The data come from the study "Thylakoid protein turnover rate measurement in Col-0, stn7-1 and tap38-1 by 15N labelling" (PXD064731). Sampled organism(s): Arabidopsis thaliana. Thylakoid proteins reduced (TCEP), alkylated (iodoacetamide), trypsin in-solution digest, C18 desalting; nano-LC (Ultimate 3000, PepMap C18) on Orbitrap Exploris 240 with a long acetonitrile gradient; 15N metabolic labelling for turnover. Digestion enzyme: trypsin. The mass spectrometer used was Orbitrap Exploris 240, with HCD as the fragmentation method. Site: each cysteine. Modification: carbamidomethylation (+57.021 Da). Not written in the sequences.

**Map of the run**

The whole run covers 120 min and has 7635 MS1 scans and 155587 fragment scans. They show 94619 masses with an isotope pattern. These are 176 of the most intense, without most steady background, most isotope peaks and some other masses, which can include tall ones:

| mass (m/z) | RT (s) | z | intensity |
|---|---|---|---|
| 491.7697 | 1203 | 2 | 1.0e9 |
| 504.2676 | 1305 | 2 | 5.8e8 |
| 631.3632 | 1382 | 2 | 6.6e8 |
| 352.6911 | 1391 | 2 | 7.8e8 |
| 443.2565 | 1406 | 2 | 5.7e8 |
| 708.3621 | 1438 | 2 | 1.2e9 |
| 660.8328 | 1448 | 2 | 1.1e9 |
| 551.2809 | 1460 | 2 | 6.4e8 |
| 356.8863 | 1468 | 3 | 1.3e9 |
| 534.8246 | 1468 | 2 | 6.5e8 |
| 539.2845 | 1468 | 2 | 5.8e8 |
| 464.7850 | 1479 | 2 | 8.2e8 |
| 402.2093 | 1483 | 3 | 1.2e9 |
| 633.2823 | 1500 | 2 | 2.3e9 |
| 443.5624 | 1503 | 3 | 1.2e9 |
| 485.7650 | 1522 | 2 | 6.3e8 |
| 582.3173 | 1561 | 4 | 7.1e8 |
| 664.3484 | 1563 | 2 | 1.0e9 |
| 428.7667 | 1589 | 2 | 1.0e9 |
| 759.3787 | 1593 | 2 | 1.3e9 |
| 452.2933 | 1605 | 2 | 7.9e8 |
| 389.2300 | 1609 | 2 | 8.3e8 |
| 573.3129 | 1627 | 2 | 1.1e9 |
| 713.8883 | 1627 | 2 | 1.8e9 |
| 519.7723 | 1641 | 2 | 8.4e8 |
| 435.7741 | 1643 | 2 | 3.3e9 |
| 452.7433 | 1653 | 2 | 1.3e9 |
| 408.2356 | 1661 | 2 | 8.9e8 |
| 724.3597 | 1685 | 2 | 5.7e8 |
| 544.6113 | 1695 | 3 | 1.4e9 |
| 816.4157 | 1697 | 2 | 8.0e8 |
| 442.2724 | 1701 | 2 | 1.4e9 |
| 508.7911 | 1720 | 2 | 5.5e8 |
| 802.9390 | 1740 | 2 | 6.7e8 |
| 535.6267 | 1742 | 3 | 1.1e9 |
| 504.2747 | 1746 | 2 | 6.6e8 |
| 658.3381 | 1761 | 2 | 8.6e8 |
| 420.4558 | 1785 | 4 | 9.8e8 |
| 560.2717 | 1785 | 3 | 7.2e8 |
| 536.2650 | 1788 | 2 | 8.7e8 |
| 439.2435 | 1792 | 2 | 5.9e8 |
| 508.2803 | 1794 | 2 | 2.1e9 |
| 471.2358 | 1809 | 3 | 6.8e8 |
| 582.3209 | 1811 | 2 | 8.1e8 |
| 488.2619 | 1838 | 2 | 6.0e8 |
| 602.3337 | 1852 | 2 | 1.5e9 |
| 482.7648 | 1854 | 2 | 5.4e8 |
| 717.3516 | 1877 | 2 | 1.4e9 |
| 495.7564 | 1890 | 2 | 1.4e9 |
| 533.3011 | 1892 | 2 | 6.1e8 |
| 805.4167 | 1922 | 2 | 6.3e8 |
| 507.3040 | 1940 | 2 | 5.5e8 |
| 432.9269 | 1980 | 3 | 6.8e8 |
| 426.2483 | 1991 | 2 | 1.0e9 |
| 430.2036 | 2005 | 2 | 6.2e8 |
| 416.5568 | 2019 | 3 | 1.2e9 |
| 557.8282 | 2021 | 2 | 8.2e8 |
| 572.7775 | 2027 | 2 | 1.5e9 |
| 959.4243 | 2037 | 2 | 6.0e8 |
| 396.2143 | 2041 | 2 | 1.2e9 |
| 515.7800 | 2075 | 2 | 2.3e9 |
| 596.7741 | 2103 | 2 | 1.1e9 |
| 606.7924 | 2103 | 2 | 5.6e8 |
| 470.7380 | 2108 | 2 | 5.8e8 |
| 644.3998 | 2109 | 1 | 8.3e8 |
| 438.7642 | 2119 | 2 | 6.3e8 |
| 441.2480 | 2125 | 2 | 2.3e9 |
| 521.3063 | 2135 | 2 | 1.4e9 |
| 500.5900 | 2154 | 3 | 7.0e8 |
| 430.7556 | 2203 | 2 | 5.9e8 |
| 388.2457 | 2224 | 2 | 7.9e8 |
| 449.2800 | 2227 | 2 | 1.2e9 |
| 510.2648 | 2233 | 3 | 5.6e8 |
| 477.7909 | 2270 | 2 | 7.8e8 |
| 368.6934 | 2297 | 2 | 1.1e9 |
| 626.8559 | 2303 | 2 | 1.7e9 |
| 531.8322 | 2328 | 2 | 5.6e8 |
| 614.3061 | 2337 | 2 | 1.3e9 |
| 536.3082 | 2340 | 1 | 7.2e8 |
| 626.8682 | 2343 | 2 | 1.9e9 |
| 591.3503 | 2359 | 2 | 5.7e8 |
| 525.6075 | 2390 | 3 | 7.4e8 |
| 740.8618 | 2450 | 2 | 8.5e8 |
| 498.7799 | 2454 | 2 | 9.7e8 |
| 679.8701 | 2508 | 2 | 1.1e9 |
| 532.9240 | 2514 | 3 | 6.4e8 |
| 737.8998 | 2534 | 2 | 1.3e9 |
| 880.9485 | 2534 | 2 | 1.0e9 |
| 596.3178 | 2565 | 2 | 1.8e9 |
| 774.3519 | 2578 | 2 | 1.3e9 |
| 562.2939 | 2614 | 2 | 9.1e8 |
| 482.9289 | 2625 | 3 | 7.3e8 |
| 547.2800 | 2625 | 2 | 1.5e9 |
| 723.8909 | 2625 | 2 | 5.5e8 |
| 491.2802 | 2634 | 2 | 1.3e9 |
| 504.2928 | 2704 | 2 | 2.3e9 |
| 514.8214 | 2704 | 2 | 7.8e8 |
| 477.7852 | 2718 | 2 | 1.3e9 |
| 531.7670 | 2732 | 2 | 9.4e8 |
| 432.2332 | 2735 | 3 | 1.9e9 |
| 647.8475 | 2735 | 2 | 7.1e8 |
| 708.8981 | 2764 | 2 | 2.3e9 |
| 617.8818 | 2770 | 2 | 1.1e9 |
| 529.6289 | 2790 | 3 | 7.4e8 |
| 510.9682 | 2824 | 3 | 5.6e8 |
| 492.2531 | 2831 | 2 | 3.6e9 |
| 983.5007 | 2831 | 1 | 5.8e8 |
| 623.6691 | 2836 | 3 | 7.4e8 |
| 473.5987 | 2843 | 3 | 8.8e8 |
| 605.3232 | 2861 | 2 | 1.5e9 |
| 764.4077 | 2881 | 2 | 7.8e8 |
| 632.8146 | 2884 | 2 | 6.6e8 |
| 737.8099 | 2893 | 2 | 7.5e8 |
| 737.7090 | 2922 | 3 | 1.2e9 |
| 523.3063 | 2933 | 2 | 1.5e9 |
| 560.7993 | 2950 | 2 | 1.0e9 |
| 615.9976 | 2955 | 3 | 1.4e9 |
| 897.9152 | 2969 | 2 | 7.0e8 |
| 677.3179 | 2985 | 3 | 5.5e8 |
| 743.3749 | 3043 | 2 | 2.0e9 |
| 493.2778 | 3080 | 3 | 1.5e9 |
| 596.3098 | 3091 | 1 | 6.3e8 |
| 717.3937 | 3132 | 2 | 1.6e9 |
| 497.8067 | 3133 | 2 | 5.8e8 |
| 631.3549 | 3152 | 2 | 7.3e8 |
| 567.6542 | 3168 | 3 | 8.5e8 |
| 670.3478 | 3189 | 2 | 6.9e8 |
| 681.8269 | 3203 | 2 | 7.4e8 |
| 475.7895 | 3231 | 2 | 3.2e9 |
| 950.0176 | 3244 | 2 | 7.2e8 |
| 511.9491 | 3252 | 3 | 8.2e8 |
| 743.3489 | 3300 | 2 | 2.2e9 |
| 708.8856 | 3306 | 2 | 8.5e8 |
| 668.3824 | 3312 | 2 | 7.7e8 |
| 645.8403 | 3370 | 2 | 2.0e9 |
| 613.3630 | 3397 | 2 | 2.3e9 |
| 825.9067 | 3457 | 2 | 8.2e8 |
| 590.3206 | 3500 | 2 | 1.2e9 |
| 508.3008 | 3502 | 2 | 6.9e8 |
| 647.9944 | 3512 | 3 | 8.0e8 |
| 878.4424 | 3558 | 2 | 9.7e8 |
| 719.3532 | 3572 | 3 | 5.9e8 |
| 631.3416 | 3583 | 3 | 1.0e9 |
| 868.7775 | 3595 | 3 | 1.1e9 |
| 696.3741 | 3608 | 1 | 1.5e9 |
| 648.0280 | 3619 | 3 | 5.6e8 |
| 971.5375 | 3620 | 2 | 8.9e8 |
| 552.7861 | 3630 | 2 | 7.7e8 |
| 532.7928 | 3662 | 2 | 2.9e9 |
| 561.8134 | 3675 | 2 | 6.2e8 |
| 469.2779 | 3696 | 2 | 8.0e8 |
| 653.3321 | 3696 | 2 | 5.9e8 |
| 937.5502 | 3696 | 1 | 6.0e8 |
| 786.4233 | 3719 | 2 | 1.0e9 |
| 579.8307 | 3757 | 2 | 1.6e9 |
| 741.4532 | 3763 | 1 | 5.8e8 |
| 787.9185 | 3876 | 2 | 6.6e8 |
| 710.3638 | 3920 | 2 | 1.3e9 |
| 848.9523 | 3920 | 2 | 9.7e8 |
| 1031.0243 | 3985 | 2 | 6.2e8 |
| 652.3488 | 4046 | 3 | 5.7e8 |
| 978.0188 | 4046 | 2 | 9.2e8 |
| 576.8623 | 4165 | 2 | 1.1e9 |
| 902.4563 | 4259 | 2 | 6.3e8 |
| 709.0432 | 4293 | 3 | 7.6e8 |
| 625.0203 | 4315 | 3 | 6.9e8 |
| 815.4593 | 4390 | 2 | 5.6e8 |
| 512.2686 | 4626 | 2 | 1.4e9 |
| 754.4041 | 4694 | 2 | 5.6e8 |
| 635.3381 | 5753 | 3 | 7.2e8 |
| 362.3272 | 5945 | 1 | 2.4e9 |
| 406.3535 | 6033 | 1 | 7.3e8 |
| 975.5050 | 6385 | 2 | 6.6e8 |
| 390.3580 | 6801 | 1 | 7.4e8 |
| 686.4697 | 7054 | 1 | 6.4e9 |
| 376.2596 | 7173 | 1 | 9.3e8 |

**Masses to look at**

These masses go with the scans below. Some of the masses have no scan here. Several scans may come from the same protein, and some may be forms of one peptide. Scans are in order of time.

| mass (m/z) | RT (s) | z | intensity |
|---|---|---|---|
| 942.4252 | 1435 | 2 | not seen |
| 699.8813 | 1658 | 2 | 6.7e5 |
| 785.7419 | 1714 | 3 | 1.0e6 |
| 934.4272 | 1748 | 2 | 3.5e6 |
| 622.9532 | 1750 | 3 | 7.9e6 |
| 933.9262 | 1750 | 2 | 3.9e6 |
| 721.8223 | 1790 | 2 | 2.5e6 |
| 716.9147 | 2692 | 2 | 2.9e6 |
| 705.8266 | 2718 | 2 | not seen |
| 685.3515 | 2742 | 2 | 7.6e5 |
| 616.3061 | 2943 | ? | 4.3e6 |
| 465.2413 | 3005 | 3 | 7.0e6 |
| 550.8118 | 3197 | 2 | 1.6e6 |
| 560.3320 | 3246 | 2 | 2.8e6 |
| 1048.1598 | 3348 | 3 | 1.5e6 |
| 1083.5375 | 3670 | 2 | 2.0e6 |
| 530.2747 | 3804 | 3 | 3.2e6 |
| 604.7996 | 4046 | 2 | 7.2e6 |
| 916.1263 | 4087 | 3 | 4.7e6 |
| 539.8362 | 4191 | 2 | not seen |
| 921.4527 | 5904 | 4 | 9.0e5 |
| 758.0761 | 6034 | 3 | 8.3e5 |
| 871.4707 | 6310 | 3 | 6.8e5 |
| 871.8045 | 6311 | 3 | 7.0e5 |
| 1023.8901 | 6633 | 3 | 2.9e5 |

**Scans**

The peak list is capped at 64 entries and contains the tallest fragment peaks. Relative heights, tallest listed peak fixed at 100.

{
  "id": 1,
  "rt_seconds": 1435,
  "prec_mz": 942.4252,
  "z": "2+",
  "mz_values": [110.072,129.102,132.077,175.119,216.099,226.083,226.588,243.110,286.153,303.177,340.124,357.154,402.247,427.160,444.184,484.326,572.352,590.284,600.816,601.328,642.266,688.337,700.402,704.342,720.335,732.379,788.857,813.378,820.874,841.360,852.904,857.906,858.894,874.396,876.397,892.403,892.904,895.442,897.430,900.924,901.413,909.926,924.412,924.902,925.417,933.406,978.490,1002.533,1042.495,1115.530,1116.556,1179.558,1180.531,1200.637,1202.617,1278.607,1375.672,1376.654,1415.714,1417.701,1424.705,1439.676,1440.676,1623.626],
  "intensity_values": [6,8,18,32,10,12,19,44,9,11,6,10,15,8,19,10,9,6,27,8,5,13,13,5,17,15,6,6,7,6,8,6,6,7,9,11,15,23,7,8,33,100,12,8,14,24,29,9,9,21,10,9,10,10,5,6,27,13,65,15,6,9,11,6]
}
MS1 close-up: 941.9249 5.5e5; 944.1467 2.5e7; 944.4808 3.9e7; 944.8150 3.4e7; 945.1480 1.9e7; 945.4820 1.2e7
Annotation: 175.12 [y1] | 303.18 [y2] | 402.25 [y3] | 572.35 [y5] | 732.38 [y6] | 895.44 [y7] | 1042.50 [y8] | 1179.56 [y9] | 590.28 [y9^2] | 1439.68 [y11] | 720.34 [y11^2] | 820.87 [y13^2] | 243.11 [b2] | 357.15 [b3] | 444.18 [b4] | 841.36 [b7] | 286.15 [y2-NH3] | 978.49 [y8-CH4SO] | 1278.61 [y10-CH4SO] | 688.34 [y11-CH4SO^2] | 876.40 [y14-NH3^2] | 226.08 [b2-NH3] | 340.12 [b3-NH3] | 427.16 [b4-NH3] | 909.93 [prec-CH4SO^2] | 933.41 [prec-NH3^2] | 110.07 [immonium H] | 1440.68 [y11 isotope]
Best candidate: NQNSPYHM[+15.9949]YCGIVQR as its M+1 isotope (prob. 99%)
Protein: NAD(P)H-quinone oxidoreductase subunit S, chloroplastic (ndhS, Q9T0A4)

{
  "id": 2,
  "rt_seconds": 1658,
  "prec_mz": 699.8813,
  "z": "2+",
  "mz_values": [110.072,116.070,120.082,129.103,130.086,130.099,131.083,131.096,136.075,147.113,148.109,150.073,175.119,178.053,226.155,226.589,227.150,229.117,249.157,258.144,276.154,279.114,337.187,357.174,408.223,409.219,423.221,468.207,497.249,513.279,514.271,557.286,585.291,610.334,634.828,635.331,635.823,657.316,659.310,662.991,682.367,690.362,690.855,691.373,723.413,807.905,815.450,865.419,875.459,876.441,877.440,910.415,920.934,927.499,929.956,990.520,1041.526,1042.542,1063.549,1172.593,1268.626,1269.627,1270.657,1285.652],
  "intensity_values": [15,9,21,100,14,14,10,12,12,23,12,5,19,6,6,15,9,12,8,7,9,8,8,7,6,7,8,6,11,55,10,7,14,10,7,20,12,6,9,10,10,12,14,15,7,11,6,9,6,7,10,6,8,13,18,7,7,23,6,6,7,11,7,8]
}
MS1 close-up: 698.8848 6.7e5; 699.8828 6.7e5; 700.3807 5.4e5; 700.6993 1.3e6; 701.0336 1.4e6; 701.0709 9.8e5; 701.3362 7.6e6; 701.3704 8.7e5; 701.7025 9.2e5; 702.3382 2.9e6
Annotation: 175.12 [y1] | 497.25 [y4] | 610.33 [y5] | 723.41 [y6] | 927.50 [y8] | 1042.54 [y9] | 1285.65 [y11] | 229.12 [b2] | 1268.63 [y11-NH3] | 634.83 [y11-NH3^2] | 659.31 [b6-NH3] | 690.86 [prec-H2O^2] | 691.37 [prec-NH3^2] | 110.07 [immonium H] | 120.08 [immonium F] | 1269.63 [y11-NH3 isotope]
Best candidate: IDKDGFLINHAR (prob. 99%)
Protein: UPF0548 protein At2g17695 (At2g17695, Q8GXB1)

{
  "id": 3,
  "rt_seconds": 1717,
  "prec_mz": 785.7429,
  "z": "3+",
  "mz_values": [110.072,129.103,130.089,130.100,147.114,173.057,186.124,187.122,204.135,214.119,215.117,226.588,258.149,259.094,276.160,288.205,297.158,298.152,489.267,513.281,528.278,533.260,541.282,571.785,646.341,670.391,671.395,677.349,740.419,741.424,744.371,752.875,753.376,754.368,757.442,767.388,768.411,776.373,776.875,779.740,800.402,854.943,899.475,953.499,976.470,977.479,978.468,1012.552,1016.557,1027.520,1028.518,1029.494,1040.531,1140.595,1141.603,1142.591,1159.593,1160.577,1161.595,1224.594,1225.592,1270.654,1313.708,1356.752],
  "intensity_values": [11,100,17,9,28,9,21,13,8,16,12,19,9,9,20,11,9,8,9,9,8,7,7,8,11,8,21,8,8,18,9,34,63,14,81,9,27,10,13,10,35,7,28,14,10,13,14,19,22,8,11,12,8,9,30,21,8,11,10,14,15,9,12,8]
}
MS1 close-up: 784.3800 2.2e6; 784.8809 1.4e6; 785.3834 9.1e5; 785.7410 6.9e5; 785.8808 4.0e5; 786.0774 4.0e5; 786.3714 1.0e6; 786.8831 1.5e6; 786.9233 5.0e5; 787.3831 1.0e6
Annotation: 147.11 [y1] | 276.16 [y2] | 533.26 [y5] | 646.34 [y6] | 953.50 [y9] | 541.28 [y10^2] | 186.12 [b2] | 1160.58 [b12] | 854.94 [b17^2] | 129.10 [y1-H2O] | 130.09 [y1-NH3] | 258.15 [y2-H2O] | 741.42 [y7-H2O] | 1027.52 [y20-H2O^2] | 677.35 [b7-H2O] | 571.79 [b12-H2O^2] | 779.74 [prec-NH3^3] | 110.07 [immonium H]
Best candidate: KGPAHFGYGSGTLQGHLLAGEEK as its M+1 isotope (prob. 90%)
Protein: UPF0548 protein At2g17695 (At2g17695, Q8GXB1)

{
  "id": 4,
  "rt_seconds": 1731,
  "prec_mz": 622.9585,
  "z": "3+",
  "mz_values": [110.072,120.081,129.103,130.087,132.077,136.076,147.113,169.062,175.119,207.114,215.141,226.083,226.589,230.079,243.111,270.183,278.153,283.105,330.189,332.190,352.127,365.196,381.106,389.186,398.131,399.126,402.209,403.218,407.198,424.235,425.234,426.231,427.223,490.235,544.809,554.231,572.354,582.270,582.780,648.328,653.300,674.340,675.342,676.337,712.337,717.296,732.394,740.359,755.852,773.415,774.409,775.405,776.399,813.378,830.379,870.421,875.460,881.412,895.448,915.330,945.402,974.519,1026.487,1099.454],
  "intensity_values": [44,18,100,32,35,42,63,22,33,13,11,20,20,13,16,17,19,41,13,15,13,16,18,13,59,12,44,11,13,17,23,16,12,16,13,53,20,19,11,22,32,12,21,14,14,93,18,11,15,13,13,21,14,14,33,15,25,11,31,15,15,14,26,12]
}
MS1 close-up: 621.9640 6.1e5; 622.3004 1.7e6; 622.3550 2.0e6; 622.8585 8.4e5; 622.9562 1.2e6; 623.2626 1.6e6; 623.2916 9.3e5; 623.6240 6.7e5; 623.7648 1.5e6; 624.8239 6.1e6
Annotation: 175.12 [y1] | 572.35 [y5] | 895.45 [y7] | 1026.49 [y8] | 712.34 [y11^2] | 755.85 [y12^2] | 243.11 [b2] | 226.08 [b2-NH3] | 110.07 [immonium H] | 136.08 [immonium Y]
Best candidate: NQNSPYHMYCGIVQR (prob. 99%)
Protein: NAD(P)H-quinone oxidoreductase subunit S, chloroplastic (ndhS, Q9T0A4)

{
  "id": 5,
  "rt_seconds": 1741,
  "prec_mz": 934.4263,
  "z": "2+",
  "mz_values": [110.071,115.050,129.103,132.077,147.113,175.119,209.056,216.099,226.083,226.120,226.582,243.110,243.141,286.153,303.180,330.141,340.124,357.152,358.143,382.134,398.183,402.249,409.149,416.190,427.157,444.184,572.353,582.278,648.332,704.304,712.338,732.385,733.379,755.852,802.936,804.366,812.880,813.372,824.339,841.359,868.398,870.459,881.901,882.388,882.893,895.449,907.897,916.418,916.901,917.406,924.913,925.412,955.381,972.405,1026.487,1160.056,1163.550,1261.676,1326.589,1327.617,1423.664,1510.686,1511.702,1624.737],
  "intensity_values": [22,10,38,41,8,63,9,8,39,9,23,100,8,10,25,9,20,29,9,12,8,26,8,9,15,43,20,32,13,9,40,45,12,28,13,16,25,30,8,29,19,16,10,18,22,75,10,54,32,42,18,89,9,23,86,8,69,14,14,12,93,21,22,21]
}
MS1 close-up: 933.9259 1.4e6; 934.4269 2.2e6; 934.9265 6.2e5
Annotation: 175.12 [y1] | 303.18 [y2] | 402.25 [y3] | 572.35 [y5] | 732.39 [y6] | 895.45 [y7] | 1026.49 [y8] | 1163.55 [y9] | 582.28 [y9^2] | 1423.66 [y11] | 712.34 [y11^2] | 1510.69 [y12] | 755.85 [y12^2] | 1624.74 [y13] | 812.88 [y13^2] | 243.11 [b2] | 357.15 [b3] | 444.18 [b4] | 704.30 [b6] | 841.36 [b7] | 972.41 [b8] | 286.15 [y2-NH3] | 804.37 [y13-NH3^2] | 868.40 [y14-NH3^2] | 226.08 [b2-NH3] | 340.12 [b3-NH3] | 427.16 [b4-NH3] | 824.34 [b7-NH3] | 955.38 [b8-NH3] | 416.19 [a4] | 813.37 [a7] | 924.91 [prec-H2O^2] | 925.41 [prec-NH3^2] | 330.14 [internal QNS] | 398.18 [internal PYH] | 110.07 [immonium H] | 1511.70 [y12 isotope]
Best candidate: NQNSPYHMYCGIVQR as its M+1 isotope (prob. 99%)
Protein: NAD(P)H-quinone oxidoreductase subunit S, chloroplastic (ndhS, Q9T0A4)

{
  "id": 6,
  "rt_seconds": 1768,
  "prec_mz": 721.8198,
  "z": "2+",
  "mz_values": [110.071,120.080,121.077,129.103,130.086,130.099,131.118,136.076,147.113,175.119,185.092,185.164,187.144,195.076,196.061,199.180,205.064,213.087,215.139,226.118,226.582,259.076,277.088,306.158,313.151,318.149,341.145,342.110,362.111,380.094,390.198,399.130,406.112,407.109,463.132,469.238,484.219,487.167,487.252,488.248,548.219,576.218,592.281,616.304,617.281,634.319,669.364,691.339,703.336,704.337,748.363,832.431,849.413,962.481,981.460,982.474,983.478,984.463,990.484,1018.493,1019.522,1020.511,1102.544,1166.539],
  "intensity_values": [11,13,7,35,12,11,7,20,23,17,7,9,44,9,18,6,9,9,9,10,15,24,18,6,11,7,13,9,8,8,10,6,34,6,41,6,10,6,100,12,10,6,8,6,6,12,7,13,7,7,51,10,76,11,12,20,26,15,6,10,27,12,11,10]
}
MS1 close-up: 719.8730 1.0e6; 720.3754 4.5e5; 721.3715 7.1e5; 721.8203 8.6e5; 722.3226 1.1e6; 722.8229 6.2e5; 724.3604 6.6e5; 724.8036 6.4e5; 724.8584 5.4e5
Annotation: 147.11 [y1] | 390.20 [y4] | 487.25 [y5] | 634.32 [y6] | 691.34 [y7] | 748.36 [y8] | 849.41 [y9] | 1019.52 [y11] | 1166.54 [y12] | 277.09 [b2] | 129.10 [y1-H2O] | 130.09 [y1-NH3] | 469.24 [y5-H2O] | 616.30 [y6-H2O] | 213.09 [b2-CH4SO] | 259.08 [b2-H2O] | 406.11 [b3-H2O] | 463.13 [b4-H2O] | 576.22 [b5-H2O] | 187.14 [internal LT-CO] | 205.06 [internal M[+15.9949]G] | 215.14 [internal LT] | 318.15 [internal M[+15.9949]GL] | 341.15 [internal PGGE] | 120.08 [immonium F]
Best candidate: EM[+15.9949]M[+15.9949]GLTGGFPGGEK (prob. 99%)
Protein: NAD(P)H-quinone oxidoreductase subunit S, chloroplastic (ndhS, Q9T0A4)

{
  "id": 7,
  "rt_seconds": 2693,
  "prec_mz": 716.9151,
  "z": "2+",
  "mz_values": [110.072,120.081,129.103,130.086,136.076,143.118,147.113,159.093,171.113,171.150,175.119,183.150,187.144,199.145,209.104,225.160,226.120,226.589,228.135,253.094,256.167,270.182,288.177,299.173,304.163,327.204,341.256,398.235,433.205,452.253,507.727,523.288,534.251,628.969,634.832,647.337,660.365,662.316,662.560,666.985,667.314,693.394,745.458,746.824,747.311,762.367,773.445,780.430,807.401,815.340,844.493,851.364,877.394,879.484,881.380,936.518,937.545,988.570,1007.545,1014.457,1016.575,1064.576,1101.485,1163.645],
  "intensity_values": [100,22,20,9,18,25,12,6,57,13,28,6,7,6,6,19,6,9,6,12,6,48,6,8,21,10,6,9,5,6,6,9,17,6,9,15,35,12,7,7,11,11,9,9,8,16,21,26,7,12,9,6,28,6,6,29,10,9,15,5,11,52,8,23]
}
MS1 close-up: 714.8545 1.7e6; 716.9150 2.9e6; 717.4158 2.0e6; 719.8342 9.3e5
Annotation: 147.11 [y1] | 452.25 [y4] | 523.29 [y5] | 693.39 [y7] | 780.43 [y8] | 936.52 [y10] | 1007.55 [y11] | 1064.58 [y12] | 1163.65 [y13] | 171.11 [b2] | 270.18 [b3] | 129.10 [y1-H2O] | 130.09 [y1-NH3] | 143.12 [a2] | 228.14 [internal VGA] | 256.17 [internal VVG] | 327.20 [internal AVVG] | 136.08 [immonium Y]
Best candidate: VAVVGAGVSGLAAAYK (prob. 99%)
Protein: Protoporphyrinogen oxidase 2, chloroplastic/mitochondrial (PPOX2, Q8S9J1)

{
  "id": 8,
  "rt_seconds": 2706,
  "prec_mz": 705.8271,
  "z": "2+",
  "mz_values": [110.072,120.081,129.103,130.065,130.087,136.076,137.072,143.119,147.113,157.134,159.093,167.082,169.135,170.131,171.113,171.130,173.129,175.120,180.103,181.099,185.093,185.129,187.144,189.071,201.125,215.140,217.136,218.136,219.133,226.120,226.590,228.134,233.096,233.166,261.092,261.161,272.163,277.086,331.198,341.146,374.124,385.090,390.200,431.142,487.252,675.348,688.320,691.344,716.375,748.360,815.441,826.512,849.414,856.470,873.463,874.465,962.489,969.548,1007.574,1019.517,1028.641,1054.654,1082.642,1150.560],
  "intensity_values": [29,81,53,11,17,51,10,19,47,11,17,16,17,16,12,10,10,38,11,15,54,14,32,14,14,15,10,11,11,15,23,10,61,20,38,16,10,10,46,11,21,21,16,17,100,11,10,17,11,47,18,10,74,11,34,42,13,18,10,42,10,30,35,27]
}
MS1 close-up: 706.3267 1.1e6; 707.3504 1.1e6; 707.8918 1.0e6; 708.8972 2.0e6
Compared with scan 6, the neutral mass is about 31.99 Da lighter. Shared peaks include scan 6's y1, y4, y5, y7, y8, y9 and y11.
Annotation: 147.11 [y1] | 390.20 [y4] | 487.25 [y5] | 691.34 [y7] | 748.36 [y8] | 849.41 [y9] | 962.49 [y10] | 1019.52 [y11] | 1150.56 [y12] | 261.09 [b2] | 129.10 [y1-H2O] | 130.09 [y1-NH3] | 374.12 [b3-H2O] | 431.14 [b4-H2O] | 233.10 [a2] | 272.16 [internal GLT] | 341.15 [internal PGGE] | 120.08 [immonium F]
Best candidate: EMMGLTGGFPGGEK (prob. 99%)
Protein: NAD(P)H-quinone oxidoreductase subunit S, chloroplastic (ndhS, Q9T0A4)

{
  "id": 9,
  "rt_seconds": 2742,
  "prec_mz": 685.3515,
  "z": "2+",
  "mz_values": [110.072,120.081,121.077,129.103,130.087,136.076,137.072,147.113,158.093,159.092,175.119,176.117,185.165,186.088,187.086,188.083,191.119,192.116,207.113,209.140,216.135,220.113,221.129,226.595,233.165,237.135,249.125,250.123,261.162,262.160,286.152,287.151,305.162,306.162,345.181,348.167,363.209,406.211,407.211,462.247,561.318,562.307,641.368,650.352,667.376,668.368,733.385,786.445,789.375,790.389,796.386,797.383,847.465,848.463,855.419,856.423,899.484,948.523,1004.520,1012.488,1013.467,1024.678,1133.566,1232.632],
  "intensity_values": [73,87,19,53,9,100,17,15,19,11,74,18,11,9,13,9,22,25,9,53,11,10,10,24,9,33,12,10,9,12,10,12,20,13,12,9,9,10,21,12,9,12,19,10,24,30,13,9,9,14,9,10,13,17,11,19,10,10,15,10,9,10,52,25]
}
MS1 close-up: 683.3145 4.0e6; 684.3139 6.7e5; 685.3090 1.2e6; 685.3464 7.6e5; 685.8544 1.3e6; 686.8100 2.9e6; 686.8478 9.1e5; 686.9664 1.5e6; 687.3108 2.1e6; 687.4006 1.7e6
Annotation: 175.12 [y1] | 790.39 [y6] | 1004.52 [y8] | 1133.57 [y9] | 1232.63 [y10] | 237.14 [b2] | 158.09 [y1-NH3] | 305.16 [y2-NH3] | 348.17 [b3-H2O] | 209.14 [a2] | 110.07 [immonium H] | 120.08 [immonium F] | 136.08 [immonium Y]
Best candidate: HVETIYASFFR (prob. 99%)
Protein: Esterase/lipase/thioesterase family protein (F18B3.70, Q9SVL9)

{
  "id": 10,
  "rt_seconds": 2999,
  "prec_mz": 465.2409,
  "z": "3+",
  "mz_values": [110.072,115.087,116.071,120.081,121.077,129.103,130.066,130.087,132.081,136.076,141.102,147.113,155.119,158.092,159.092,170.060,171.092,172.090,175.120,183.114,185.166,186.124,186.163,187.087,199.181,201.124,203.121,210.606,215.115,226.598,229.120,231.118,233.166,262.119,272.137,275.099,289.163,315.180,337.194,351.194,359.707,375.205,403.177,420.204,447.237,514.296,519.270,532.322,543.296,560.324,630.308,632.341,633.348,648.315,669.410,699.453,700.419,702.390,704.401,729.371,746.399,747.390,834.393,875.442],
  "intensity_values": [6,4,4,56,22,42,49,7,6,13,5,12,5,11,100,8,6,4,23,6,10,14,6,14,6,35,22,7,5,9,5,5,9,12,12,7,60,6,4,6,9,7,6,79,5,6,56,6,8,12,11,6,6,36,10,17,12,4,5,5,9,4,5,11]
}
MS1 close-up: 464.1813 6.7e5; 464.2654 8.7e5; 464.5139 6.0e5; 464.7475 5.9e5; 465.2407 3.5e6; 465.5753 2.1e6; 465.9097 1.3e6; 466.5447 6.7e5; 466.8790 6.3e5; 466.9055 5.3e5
Annotation: 175.12 [y1] | 289.16 [y3] | 420.20 [y4] | 210.61 [y4^2] | 519.27 [y5] | 648.32 [y6] | 834.39 [y7] | 186.12 [b2] | 447.24 [b4] | 560.32 [b5] | 746.40 [b6] | 875.44 [b7] | 158.09 [y1-NH3] | 215.12 [y2-NH3] | 272.14 [y3-NH3] | 403.18 [y4-NH3] | 630.31 [y6-H2O] | 315.18 [b3-H2O] | 543.30 [b5-NH3] | 729.37 [b6-NH3] | 201.12 [internal EV-CO] | 203.12 [internal VM-CO] | 229.12 [internal EV] | 231.12 [internal VM] | 262.12 [internal FN] | 375.21 [internal FNL] | 120.08 [immonium F] | 159.09 [immonium W]
Best candidate: GKFNLWEVMGGR (prob. 99%)
Protein: NAD(P)H-quinone oxidoreductase subunit S, chloroplastic (ndhS, Q9T0A4)

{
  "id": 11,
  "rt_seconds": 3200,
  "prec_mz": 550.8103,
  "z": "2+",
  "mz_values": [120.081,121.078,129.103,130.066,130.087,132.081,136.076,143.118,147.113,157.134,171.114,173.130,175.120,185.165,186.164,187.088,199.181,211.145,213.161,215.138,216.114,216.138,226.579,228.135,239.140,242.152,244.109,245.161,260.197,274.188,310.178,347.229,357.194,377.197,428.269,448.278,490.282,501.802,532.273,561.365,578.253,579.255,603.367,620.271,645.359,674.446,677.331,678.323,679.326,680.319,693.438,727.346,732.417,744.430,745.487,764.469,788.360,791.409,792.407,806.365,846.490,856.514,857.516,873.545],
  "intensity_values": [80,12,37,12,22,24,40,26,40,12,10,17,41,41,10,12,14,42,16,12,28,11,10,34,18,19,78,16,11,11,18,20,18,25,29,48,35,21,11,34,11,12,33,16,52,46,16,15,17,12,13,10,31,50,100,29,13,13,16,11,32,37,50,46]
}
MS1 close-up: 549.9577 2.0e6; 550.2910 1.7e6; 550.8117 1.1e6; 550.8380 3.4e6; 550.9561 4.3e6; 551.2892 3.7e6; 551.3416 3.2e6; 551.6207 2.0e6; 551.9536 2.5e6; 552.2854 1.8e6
Annotation: 175.12 [y1] | 274.19 [y2] | 532.27 [y4] | 645.36 [y5] | 744.43 [y6] | 857.52 [y7] | 244.11 [b2] | 357.19 [b3] | 216.11 [a2]
Best candidate: GWLVIEEVR (prob. 99%)
Protein: Thioredoxin-like 3-1, chloroplastic (WCRKC1, Q9FG36)
Likely also present: GGLQALITSIK (2+), giving 147.11 [y1] | 228.14 [b3] | 260.20 [y2] | 347.23 [y3] | 448.28 [y4] | 561.37 [y5] | 674.45 [y6] | 745.49 [y7] | 873.55 [y8]

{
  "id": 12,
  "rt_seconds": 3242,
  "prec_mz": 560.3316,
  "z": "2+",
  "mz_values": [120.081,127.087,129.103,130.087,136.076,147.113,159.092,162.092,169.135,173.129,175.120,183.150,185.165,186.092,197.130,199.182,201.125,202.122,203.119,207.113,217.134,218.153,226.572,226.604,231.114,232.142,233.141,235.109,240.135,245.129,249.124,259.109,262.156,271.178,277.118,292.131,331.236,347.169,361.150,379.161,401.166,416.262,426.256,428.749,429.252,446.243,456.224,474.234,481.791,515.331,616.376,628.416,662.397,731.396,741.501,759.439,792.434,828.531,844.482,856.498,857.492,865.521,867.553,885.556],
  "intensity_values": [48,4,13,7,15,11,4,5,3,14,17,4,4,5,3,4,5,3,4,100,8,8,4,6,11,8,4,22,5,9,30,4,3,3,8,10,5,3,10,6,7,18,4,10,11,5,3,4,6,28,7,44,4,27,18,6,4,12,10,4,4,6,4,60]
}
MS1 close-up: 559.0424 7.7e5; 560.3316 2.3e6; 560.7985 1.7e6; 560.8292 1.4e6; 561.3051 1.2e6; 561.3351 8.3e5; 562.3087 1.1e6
Annotation: 175.12 [y1] | 416.26 [y4] | 515.33 [y5] | 628.42 [y6] | 741.50 [y7] | 828.53 [y8] | 885.56 [y9] | 235.11 [b2] | 292.13 [b3] | 379.16 [b4] | 271.18 [y2-NH3] | 867.55 [y9-H2O] | 361.15 [b4-H2O] | 474.23 [b5-H2O] | 207.11 [a2] | 173.13 [internal SI-CO] | 201.13 [internal SI] | 120.08 [immonium F]
Best candidate: SFGSIIVGAIR (prob. 99%)
Protein: Protoporphyrinogen oxidase 2, chloroplastic/mitochondrial (PPOX2, Q8S9J1)

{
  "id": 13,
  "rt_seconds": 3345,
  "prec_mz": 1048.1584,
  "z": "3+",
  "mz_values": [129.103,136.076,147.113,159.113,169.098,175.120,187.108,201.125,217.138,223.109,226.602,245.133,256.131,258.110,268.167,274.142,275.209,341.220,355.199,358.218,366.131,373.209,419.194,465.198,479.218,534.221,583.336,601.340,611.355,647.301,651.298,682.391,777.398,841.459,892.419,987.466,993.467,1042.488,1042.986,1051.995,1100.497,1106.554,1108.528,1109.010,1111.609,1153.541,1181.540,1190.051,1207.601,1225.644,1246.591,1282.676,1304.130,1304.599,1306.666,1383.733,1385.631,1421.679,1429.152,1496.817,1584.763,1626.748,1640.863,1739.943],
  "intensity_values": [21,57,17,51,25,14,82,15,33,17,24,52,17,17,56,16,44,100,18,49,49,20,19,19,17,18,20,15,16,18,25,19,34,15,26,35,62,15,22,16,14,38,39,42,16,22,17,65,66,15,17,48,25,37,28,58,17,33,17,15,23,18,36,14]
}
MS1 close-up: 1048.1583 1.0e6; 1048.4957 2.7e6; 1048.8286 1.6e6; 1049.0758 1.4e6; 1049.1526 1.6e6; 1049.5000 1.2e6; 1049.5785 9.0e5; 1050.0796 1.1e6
Annotation: 147.11 [y1] | 275.21 [y2] | 777.40 [y6] | 892.42 [y7] | 993.47 [y8] | 1106.55 [y9] | 1207.60 [y10] | 1306.67 [y11] | 1421.68 [y12] | 1584.76 [y13] | 987.47 [y18^2] | 1190.05 [y21^2] | 1246.59 [y22^2] | 1385.63 [y24^2] | 1429.15 [y25^2] | 187.11 [b2] | 373.21 [b4] | 651.30 [b6] | 129.10 [y1-H2O] | 1042.99 [y19-NH3^2] | 1181.54 [y21-NH3^2] | 169.10 [b2-H2O] | 268.17 [b3-H2O] | 355.20 [b4-H2O] | 159.11 [a2] | 1042.49 [prec-NH3^3] | 201.13 [internal VT] | 256.13 [internal SVS-H2O] | 274.14 [internal SVS] | 366.13 [internal SYD] | 465.20 [internal VSYD] | 479.22 [internal SYDI] | 136.08 [immonium Y]
Best candidate: VSVSYDIYNQGSSSAYDVTLTDNSWDKK (prob. 99%)
Protein: Translocon-associated protein subunit beta (AXX17_At5g13480, A0A178UED6)

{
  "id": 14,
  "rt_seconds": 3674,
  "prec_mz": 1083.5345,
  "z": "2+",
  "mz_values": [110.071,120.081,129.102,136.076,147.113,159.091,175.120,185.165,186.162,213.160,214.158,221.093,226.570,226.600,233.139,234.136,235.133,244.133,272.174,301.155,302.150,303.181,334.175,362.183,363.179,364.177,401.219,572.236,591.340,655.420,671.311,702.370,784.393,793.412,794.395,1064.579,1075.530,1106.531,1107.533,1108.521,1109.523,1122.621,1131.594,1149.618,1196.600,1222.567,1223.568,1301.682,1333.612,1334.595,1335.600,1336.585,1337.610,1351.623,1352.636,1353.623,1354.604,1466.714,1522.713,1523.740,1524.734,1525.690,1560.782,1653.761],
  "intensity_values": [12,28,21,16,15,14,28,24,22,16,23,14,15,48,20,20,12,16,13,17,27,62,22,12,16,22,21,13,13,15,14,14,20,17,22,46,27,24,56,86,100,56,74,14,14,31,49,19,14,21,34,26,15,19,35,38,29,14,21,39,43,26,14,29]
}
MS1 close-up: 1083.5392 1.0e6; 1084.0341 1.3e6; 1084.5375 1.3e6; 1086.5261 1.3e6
Annotation: none
Best candidate: no peptide assigned

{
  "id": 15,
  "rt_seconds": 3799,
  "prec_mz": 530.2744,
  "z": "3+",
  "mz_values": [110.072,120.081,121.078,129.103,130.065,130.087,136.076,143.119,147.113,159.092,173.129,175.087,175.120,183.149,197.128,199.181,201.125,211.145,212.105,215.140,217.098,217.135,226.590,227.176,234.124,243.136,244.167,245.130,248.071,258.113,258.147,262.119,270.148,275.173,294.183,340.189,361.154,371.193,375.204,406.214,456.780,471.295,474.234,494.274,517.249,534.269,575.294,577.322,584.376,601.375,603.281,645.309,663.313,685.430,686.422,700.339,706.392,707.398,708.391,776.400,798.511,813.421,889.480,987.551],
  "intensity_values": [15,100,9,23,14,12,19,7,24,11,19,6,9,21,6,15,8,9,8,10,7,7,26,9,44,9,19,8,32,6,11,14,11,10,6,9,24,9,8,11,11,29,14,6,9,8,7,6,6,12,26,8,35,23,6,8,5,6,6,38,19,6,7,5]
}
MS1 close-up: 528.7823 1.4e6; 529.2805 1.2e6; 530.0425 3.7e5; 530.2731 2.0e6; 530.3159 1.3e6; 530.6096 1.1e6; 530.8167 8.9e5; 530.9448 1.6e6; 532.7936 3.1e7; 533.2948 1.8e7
Annotation: 147.11 [y1] | 275.17 [y2] | 406.21 [y3] | 534.27 [y4] | 663.31 [y5] | 776.40 [y6] | 889.48 [y7] | 248.07 [b2] | 361.15 [b3] | 474.23 [b4] | 603.28 [b5] | 700.34 [b6] | 813.42 [b7] | 129.10 [y1-H2O] | 130.09 [y1-NH3] | 258.15 [y2-NH3] | 517.25 [y4-NH3] | 645.31 [y5-H2O] | 340.19 [internal LEP] | 371.19 [internal IEQ]
Best candidate: SCILEPLIEQMQK (prob. 99%)
Protein: NAD(P)H-quinone oxidoreductase subunit S, chloroplastic (ndhS, Q9T0A4)

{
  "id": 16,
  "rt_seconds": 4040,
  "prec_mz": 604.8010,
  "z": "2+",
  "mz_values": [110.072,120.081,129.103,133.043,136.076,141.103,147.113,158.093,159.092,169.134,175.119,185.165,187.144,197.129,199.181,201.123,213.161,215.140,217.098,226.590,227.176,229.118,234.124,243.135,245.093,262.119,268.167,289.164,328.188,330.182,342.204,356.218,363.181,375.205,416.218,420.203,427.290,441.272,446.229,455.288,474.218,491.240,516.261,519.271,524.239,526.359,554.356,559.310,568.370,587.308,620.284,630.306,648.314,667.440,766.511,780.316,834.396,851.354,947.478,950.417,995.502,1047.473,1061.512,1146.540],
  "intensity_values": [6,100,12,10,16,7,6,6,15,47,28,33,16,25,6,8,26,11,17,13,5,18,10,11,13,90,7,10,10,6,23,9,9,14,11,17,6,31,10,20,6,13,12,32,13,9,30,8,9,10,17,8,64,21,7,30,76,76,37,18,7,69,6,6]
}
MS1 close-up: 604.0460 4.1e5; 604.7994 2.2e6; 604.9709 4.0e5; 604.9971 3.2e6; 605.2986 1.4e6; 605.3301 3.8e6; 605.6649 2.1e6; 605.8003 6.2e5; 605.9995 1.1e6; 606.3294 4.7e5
Relative to scan 10, this peptide measures about 185.11 Da lighter. Recurring here: scan 10's y1, y3, y4, y5, y6 and y7. Shifted by that mass: scan 10's b4 to 262.12 (b2 here), b5 to 375.21 (b3 here).
Annotation: 175.12 [y1] | 289.16 [y3] | 420.20 [y4] | 519.27 [y5] | 648.31 [y6] | 834.40 [y7] | 947.48 [y8] | 262.12 [b2] | 375.21 [b3] | 158.09 [y1-NH3] | 630.31 [y6-H2O] | 245.09 [b2-NH3] | 234.12 [a2] | 120.08 [immonium F] | 159.09 [immonium W]
Best candidate: FNLWEVMGGR (prob. 99%)
Protein: NAD(P)H-quinone oxidoreductase subunit S, chloroplastic (ndhS, Q9T0A4)
Likely also present: IVVELIVPVACEQGMR (3+), giving 213.16 [b2] | 363.18 [y3] | 441.27 [b4] | 491.24 [y4] | 554.36 [b5] | 620.28 [y5] | 667.44 [b6] | 766.51 [b7] | 780.32 [y6] | 851.35 [y7] | 950.42 [y8] | 1047.47 [y9] | 1146.54 [y10]

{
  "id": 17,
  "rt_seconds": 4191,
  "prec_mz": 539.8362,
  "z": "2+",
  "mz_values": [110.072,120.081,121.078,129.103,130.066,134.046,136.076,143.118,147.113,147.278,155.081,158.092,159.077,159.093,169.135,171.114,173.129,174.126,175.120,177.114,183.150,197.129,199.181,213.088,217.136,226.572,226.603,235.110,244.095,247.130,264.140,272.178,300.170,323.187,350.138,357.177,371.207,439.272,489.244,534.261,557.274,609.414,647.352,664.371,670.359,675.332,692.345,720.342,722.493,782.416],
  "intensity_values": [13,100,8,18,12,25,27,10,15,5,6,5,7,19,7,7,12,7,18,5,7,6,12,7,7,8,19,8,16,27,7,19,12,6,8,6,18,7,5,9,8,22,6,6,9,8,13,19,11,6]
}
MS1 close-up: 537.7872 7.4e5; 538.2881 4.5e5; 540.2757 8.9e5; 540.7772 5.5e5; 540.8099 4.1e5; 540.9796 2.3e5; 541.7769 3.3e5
Annotation: none
Best candidate: unassigned

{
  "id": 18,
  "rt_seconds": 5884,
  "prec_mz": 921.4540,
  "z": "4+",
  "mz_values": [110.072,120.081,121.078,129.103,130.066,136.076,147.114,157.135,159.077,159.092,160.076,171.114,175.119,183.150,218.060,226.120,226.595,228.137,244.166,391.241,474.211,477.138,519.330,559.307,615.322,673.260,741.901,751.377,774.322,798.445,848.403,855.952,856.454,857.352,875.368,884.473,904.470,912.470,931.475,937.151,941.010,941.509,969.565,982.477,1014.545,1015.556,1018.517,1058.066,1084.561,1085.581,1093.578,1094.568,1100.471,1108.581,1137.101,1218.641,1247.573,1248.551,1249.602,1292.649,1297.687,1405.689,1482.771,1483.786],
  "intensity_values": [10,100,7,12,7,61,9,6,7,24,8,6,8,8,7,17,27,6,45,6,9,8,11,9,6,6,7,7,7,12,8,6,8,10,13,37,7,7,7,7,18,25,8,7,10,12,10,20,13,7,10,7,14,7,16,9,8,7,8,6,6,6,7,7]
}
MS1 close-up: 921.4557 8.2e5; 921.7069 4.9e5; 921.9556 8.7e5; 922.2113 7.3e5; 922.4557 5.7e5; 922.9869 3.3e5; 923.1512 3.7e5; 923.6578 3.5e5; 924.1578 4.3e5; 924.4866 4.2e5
Annotation: 147.11 [y1] | 244.17 [y2] | 391.24 [y3] | 519.33 [y4] | 969.57 [y8] | 1084.56 [y9] | 1482.77 [y13] | 741.90 [y13^2] | 798.45 [y14^2] | 855.95 [y15^2] | 884.47 [y16^2] | 941.01 [y17^2] | 1014.55 [y18^2] | 1058.07 [y19^2] | 1093.58 [y20^2] | 1137.10 [y21^2] | 1218.64 [y22^2] | 904.47 [y24^3] | 218.06 [b2] | 477.14 [b5] | 673.26 [b7] | 774.32 [b8] | 875.37 [b9] | 1100.47 [b11] | 129.10 [y1-H2O] | 857.35 [b9-H2O] | 159.08 [internal SA] | 171.11 [internal LG] | 226.12 [internal PQ] | 110.07 [immonium H] | 120.08 [immonium F] | 136.08 [immonium Y] | 856.45 [y15^2 isotope] | 941.51 [y17^2 isotope] | 1483.79 [y13 isotope]
Best candidate: GCGDSPVTTPQFYSASFLGDIGEVIDHVVDKFPK (prob. 99%)
Protein: Esterase/lipase/thioesterase family protein (F18B3.70, Q9SVL9)

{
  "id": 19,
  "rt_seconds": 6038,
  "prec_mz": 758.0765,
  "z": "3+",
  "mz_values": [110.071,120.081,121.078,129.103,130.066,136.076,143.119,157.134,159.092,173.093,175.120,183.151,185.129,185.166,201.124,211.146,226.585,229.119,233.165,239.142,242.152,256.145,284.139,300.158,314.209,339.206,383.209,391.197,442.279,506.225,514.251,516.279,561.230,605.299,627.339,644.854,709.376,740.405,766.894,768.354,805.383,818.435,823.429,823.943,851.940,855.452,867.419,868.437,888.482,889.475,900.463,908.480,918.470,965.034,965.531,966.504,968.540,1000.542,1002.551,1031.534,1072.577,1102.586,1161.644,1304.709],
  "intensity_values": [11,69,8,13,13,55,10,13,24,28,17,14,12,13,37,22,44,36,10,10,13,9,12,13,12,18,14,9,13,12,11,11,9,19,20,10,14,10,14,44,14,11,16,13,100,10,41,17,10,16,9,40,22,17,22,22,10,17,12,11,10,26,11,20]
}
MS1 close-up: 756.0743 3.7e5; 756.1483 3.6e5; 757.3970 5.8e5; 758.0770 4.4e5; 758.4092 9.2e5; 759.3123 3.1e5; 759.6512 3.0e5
Annotation: 175.12 [y1] | 391.20 [y3] | 506.23 [y4] | 605.30 [y5] | 768.35 [y6] | 867.42 [y7] | 966.50 [y8] | 1304.71 [y11] | 709.38 [y12^2] | 229.12 [b2] | 855.45 [b7] | 968.54 [b8] | 908.48 [y15-H2O^2] | 201.12 [a2] | 314.21 [a3] | 339.21 [internal PLQ] | 383.21 [internal PWV] | 514.25 [internal PWVM] | 627.34 [internal PWVML] | 136.08 [immonium Y] | 159.09 [immonium W]
Best candidate: EVLPWVMLPLQVVYVDESR (prob. 99%)
Protein: UPF0548 protein At2g17695 (At2g17695, Q8GXB1)

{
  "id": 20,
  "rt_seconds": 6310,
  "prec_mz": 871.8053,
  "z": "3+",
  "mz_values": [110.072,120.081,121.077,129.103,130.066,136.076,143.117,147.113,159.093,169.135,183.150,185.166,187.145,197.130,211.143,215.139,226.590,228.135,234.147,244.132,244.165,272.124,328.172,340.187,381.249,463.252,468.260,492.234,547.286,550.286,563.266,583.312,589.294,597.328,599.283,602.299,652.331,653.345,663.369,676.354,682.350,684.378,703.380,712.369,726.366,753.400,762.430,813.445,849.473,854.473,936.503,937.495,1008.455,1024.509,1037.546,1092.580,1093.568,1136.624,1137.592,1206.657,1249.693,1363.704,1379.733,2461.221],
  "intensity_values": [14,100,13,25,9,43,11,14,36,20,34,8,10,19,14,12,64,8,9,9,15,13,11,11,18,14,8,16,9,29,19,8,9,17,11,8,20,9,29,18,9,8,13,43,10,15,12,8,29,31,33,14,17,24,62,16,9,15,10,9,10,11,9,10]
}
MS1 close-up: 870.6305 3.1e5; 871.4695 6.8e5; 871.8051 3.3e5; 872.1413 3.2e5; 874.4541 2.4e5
Annotation: 147.11 [y1] | 234.15 [y2] | 463.25 [y4] | 550.29 [y5] | 663.37 [y6] | 762.43 [y7] | 849.47 [y8] | 936.50 [y9] | 1037.55 [y10] | 1136.62 [y11] | 1249.69 [y12] | 272.12 [b3] | 599.28 [b6] | 712.37 [b7] | 1024.51 [b10] | 1363.70 [b13] | 129.10 [y1-H2O] | 244.13 [a3] | 684.38 [a7] | 328.17 [internal PVM] | 340.19 [internal PIE] | 652.33 [internal PTNPIE]
Best candidate: N[+0.9840]GVPVMLPTNPIELVTSSVLSTQSK as its M+1 isotope (prob. 90%)
Protein: Protoporphyrinogen oxidase 2, chloroplastic/mitochondrial (PPOX2, Q8S9J1)

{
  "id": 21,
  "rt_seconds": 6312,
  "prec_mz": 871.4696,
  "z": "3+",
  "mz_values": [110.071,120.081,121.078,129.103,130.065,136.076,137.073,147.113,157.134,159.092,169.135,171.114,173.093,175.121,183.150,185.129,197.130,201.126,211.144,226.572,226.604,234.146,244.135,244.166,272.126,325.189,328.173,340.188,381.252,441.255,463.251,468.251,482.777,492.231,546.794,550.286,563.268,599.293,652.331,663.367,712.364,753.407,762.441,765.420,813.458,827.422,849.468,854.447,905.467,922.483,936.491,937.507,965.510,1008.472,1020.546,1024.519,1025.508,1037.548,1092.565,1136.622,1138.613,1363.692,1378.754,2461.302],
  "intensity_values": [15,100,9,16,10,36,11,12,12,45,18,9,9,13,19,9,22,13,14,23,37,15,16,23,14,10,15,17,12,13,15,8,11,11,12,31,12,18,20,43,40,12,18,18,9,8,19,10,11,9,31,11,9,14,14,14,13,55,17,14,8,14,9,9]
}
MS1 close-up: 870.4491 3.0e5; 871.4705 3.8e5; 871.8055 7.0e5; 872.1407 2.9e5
Annotation: 147.11 [y1] | 234.15 [y2] | 463.25 [y4] | 550.29 [y5] | 663.37 [y6] | 762.44 [y7] | 849.47 [y8] | 936.49 [y9] | 1037.55 [y10] | 1136.62 [y11] | 1378.75 [y13] | 272.13 [b3] | 468.25 [b5] | 599.29 [b6] | 712.36 [b7] | 1024.52 [b10] | 1363.69 [b13] | 129.10 [y1-H2O] | 173.09 [y3-NH3^2] | 325.19 [internal NPI] | 340.19 [internal PIE] | 441.26 [internal PVML] | 652.33 [internal PTNPIE]
Best candidate: N[+0.9840]GVPVMLPTNPIELVTSSVLSTQSK (prob. 98%)
Protein: Protoporphyrinogen oxidase 2, chloroplastic/mitochondrial (PPOX2, Q8S9J1)

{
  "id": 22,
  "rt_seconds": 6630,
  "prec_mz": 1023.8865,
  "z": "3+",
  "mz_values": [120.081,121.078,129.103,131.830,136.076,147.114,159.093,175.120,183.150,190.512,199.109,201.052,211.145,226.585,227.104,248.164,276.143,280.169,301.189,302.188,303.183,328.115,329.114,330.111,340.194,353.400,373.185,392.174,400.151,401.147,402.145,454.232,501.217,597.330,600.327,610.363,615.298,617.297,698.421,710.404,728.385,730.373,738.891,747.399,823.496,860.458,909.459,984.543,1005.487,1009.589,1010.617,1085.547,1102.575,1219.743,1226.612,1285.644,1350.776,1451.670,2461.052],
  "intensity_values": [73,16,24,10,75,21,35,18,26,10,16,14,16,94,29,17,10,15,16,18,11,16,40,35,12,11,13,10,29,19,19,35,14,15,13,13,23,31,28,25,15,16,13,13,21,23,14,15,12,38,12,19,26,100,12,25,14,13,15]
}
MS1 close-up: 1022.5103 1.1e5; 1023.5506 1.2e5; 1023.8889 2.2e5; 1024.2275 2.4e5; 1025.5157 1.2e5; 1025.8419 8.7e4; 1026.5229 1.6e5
Annotation: 147.11 [y1] | 248.16 [y2] | 597.33 [y5] | 710.40 [y6] | 823.50 [y7] | 1009.59 [y9] | 1219.74 [y11] | 610.36 [y11^2] | 1350.78 [y12] | 615.30 [b6] | 728.39 [b7] | 1102.58 [b10] | 129.10 [y1-H2O] | 1085.55 [b10-NH3] | 454.23 [internal PEIN] | 617.30 [internal PEINY] | 120.08 [immonium F] | 136.08 [immonium Y]
Best candidate: GGQPFQLNFLPEINYMPLSVLITTFTK as its M+1 isotope (prob. 70%) / GGQPFQLNFLPEIN[+0.9840]YMPLSVLITTFTK (prob. 20%)
Protein: Protoporphyrinogen oxidase 2, chloroplastic/mitochondrial (PPOX2, Q8S9J1)

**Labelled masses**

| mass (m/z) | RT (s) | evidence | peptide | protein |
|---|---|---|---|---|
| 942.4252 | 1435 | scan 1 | NQNSPYHM[+15.9949]YCGIVQR as its M+1 isotope | ndhS |
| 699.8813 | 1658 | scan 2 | IDKDGFLINHAR | At2g17695 |
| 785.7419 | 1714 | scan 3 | KGPAHFGYGSGTLQGHLLAGEEK as its M+1 isotope | At2g17695 |
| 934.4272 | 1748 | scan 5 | NQNSPYHMYCGIVQR as its M+1 isotope | ndhS |
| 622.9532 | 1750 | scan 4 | NQNSPYHMYCGIVQR | ndhS |
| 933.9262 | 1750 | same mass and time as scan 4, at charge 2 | NQNSPYHMYCGIVQR | ndhS |
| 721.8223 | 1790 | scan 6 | EM[+15.9949]M[+15.9949]GLTGGFPGGEK | ndhS |
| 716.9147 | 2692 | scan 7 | VAVVGAGVSGLAAAYK | PPOX2 |
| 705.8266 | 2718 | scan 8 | EMMGLTGGFPGGEK | ndhS |
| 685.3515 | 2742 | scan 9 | HVETIYASFFR | F18B3.70 |
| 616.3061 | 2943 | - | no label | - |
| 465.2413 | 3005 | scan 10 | GKFNLWEVMGGR | ndhS |
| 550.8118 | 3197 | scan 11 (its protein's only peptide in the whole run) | GWLVIEEVR | WCRKC1 (rests on one peptide) |
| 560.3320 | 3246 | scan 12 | SFGSIIVGAIR | PPOX2 |
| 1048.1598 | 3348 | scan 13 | VSVSYDIYNQGSSSAYDVTLTDNSWDKK | Translocon-associated protein subunit beta (A0A178UED6) |
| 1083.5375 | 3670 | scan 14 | no label | - |
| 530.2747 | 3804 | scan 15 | SCILEPLIEQMQK | ndhS |
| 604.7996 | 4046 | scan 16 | FNLWEVMGGR | ndhS |
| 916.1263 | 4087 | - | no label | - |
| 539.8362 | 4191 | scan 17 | no label | - |
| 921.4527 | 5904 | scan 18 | GCGDSPVTTPQFYSASFLGDIGEVIDHVVDKFPK | F18B3.70 |
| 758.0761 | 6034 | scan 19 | EVLPWVMLPLQVVYVDESR | At2g17695 |
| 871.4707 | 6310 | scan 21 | N[+0.9840]GVPVMLPTNPIELVTSSVLSTQSK | PPOX2 |
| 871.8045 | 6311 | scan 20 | N[+0.9840]GVPVMLPTNPIELVTSSVLSTQSK as its M+1 isotope | PPOX2 |
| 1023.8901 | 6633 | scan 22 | GGQPFQLNFLPEINYMPLSVLITTFTK as its M+1 isotope (uncertain) | PPOX2 |

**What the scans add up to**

- Scans 1, 4, 5, 6, 8, 10, 15 and 16: 5 peptides of NAD(P)H-quinone oxidoreductase subunit S, chloroplastic (ndhS, Q9T0A4). These scans cover residues 51-62, 114-127, 179-193 and 233-245 of its 250 residues.
- Scans 2, 3 and 19: 3 peptides of UPF0548 protein At2g17695 (At2g17695, Q8GXB1). These scans cover residues 47-58, 106-124 and 128-150 of its 205 residues.
- Scans 7, 12, 20, 21 and 22: 4 peptides of Protoporphyrinogen oxidase 2, chloroplastic/mitochondrial (PPOX2, Q8S9J1). These scans cover residues 19-34, 106-130, 203-213 and 319-345 of its 508 residues.
- Scans 9 and 18: 2 peptides of Esterase/lipase/thioesterase family protein (F18B3.70, Q9SVL9). These scans cover residues 76-86 and 161-194 of its 408 residues.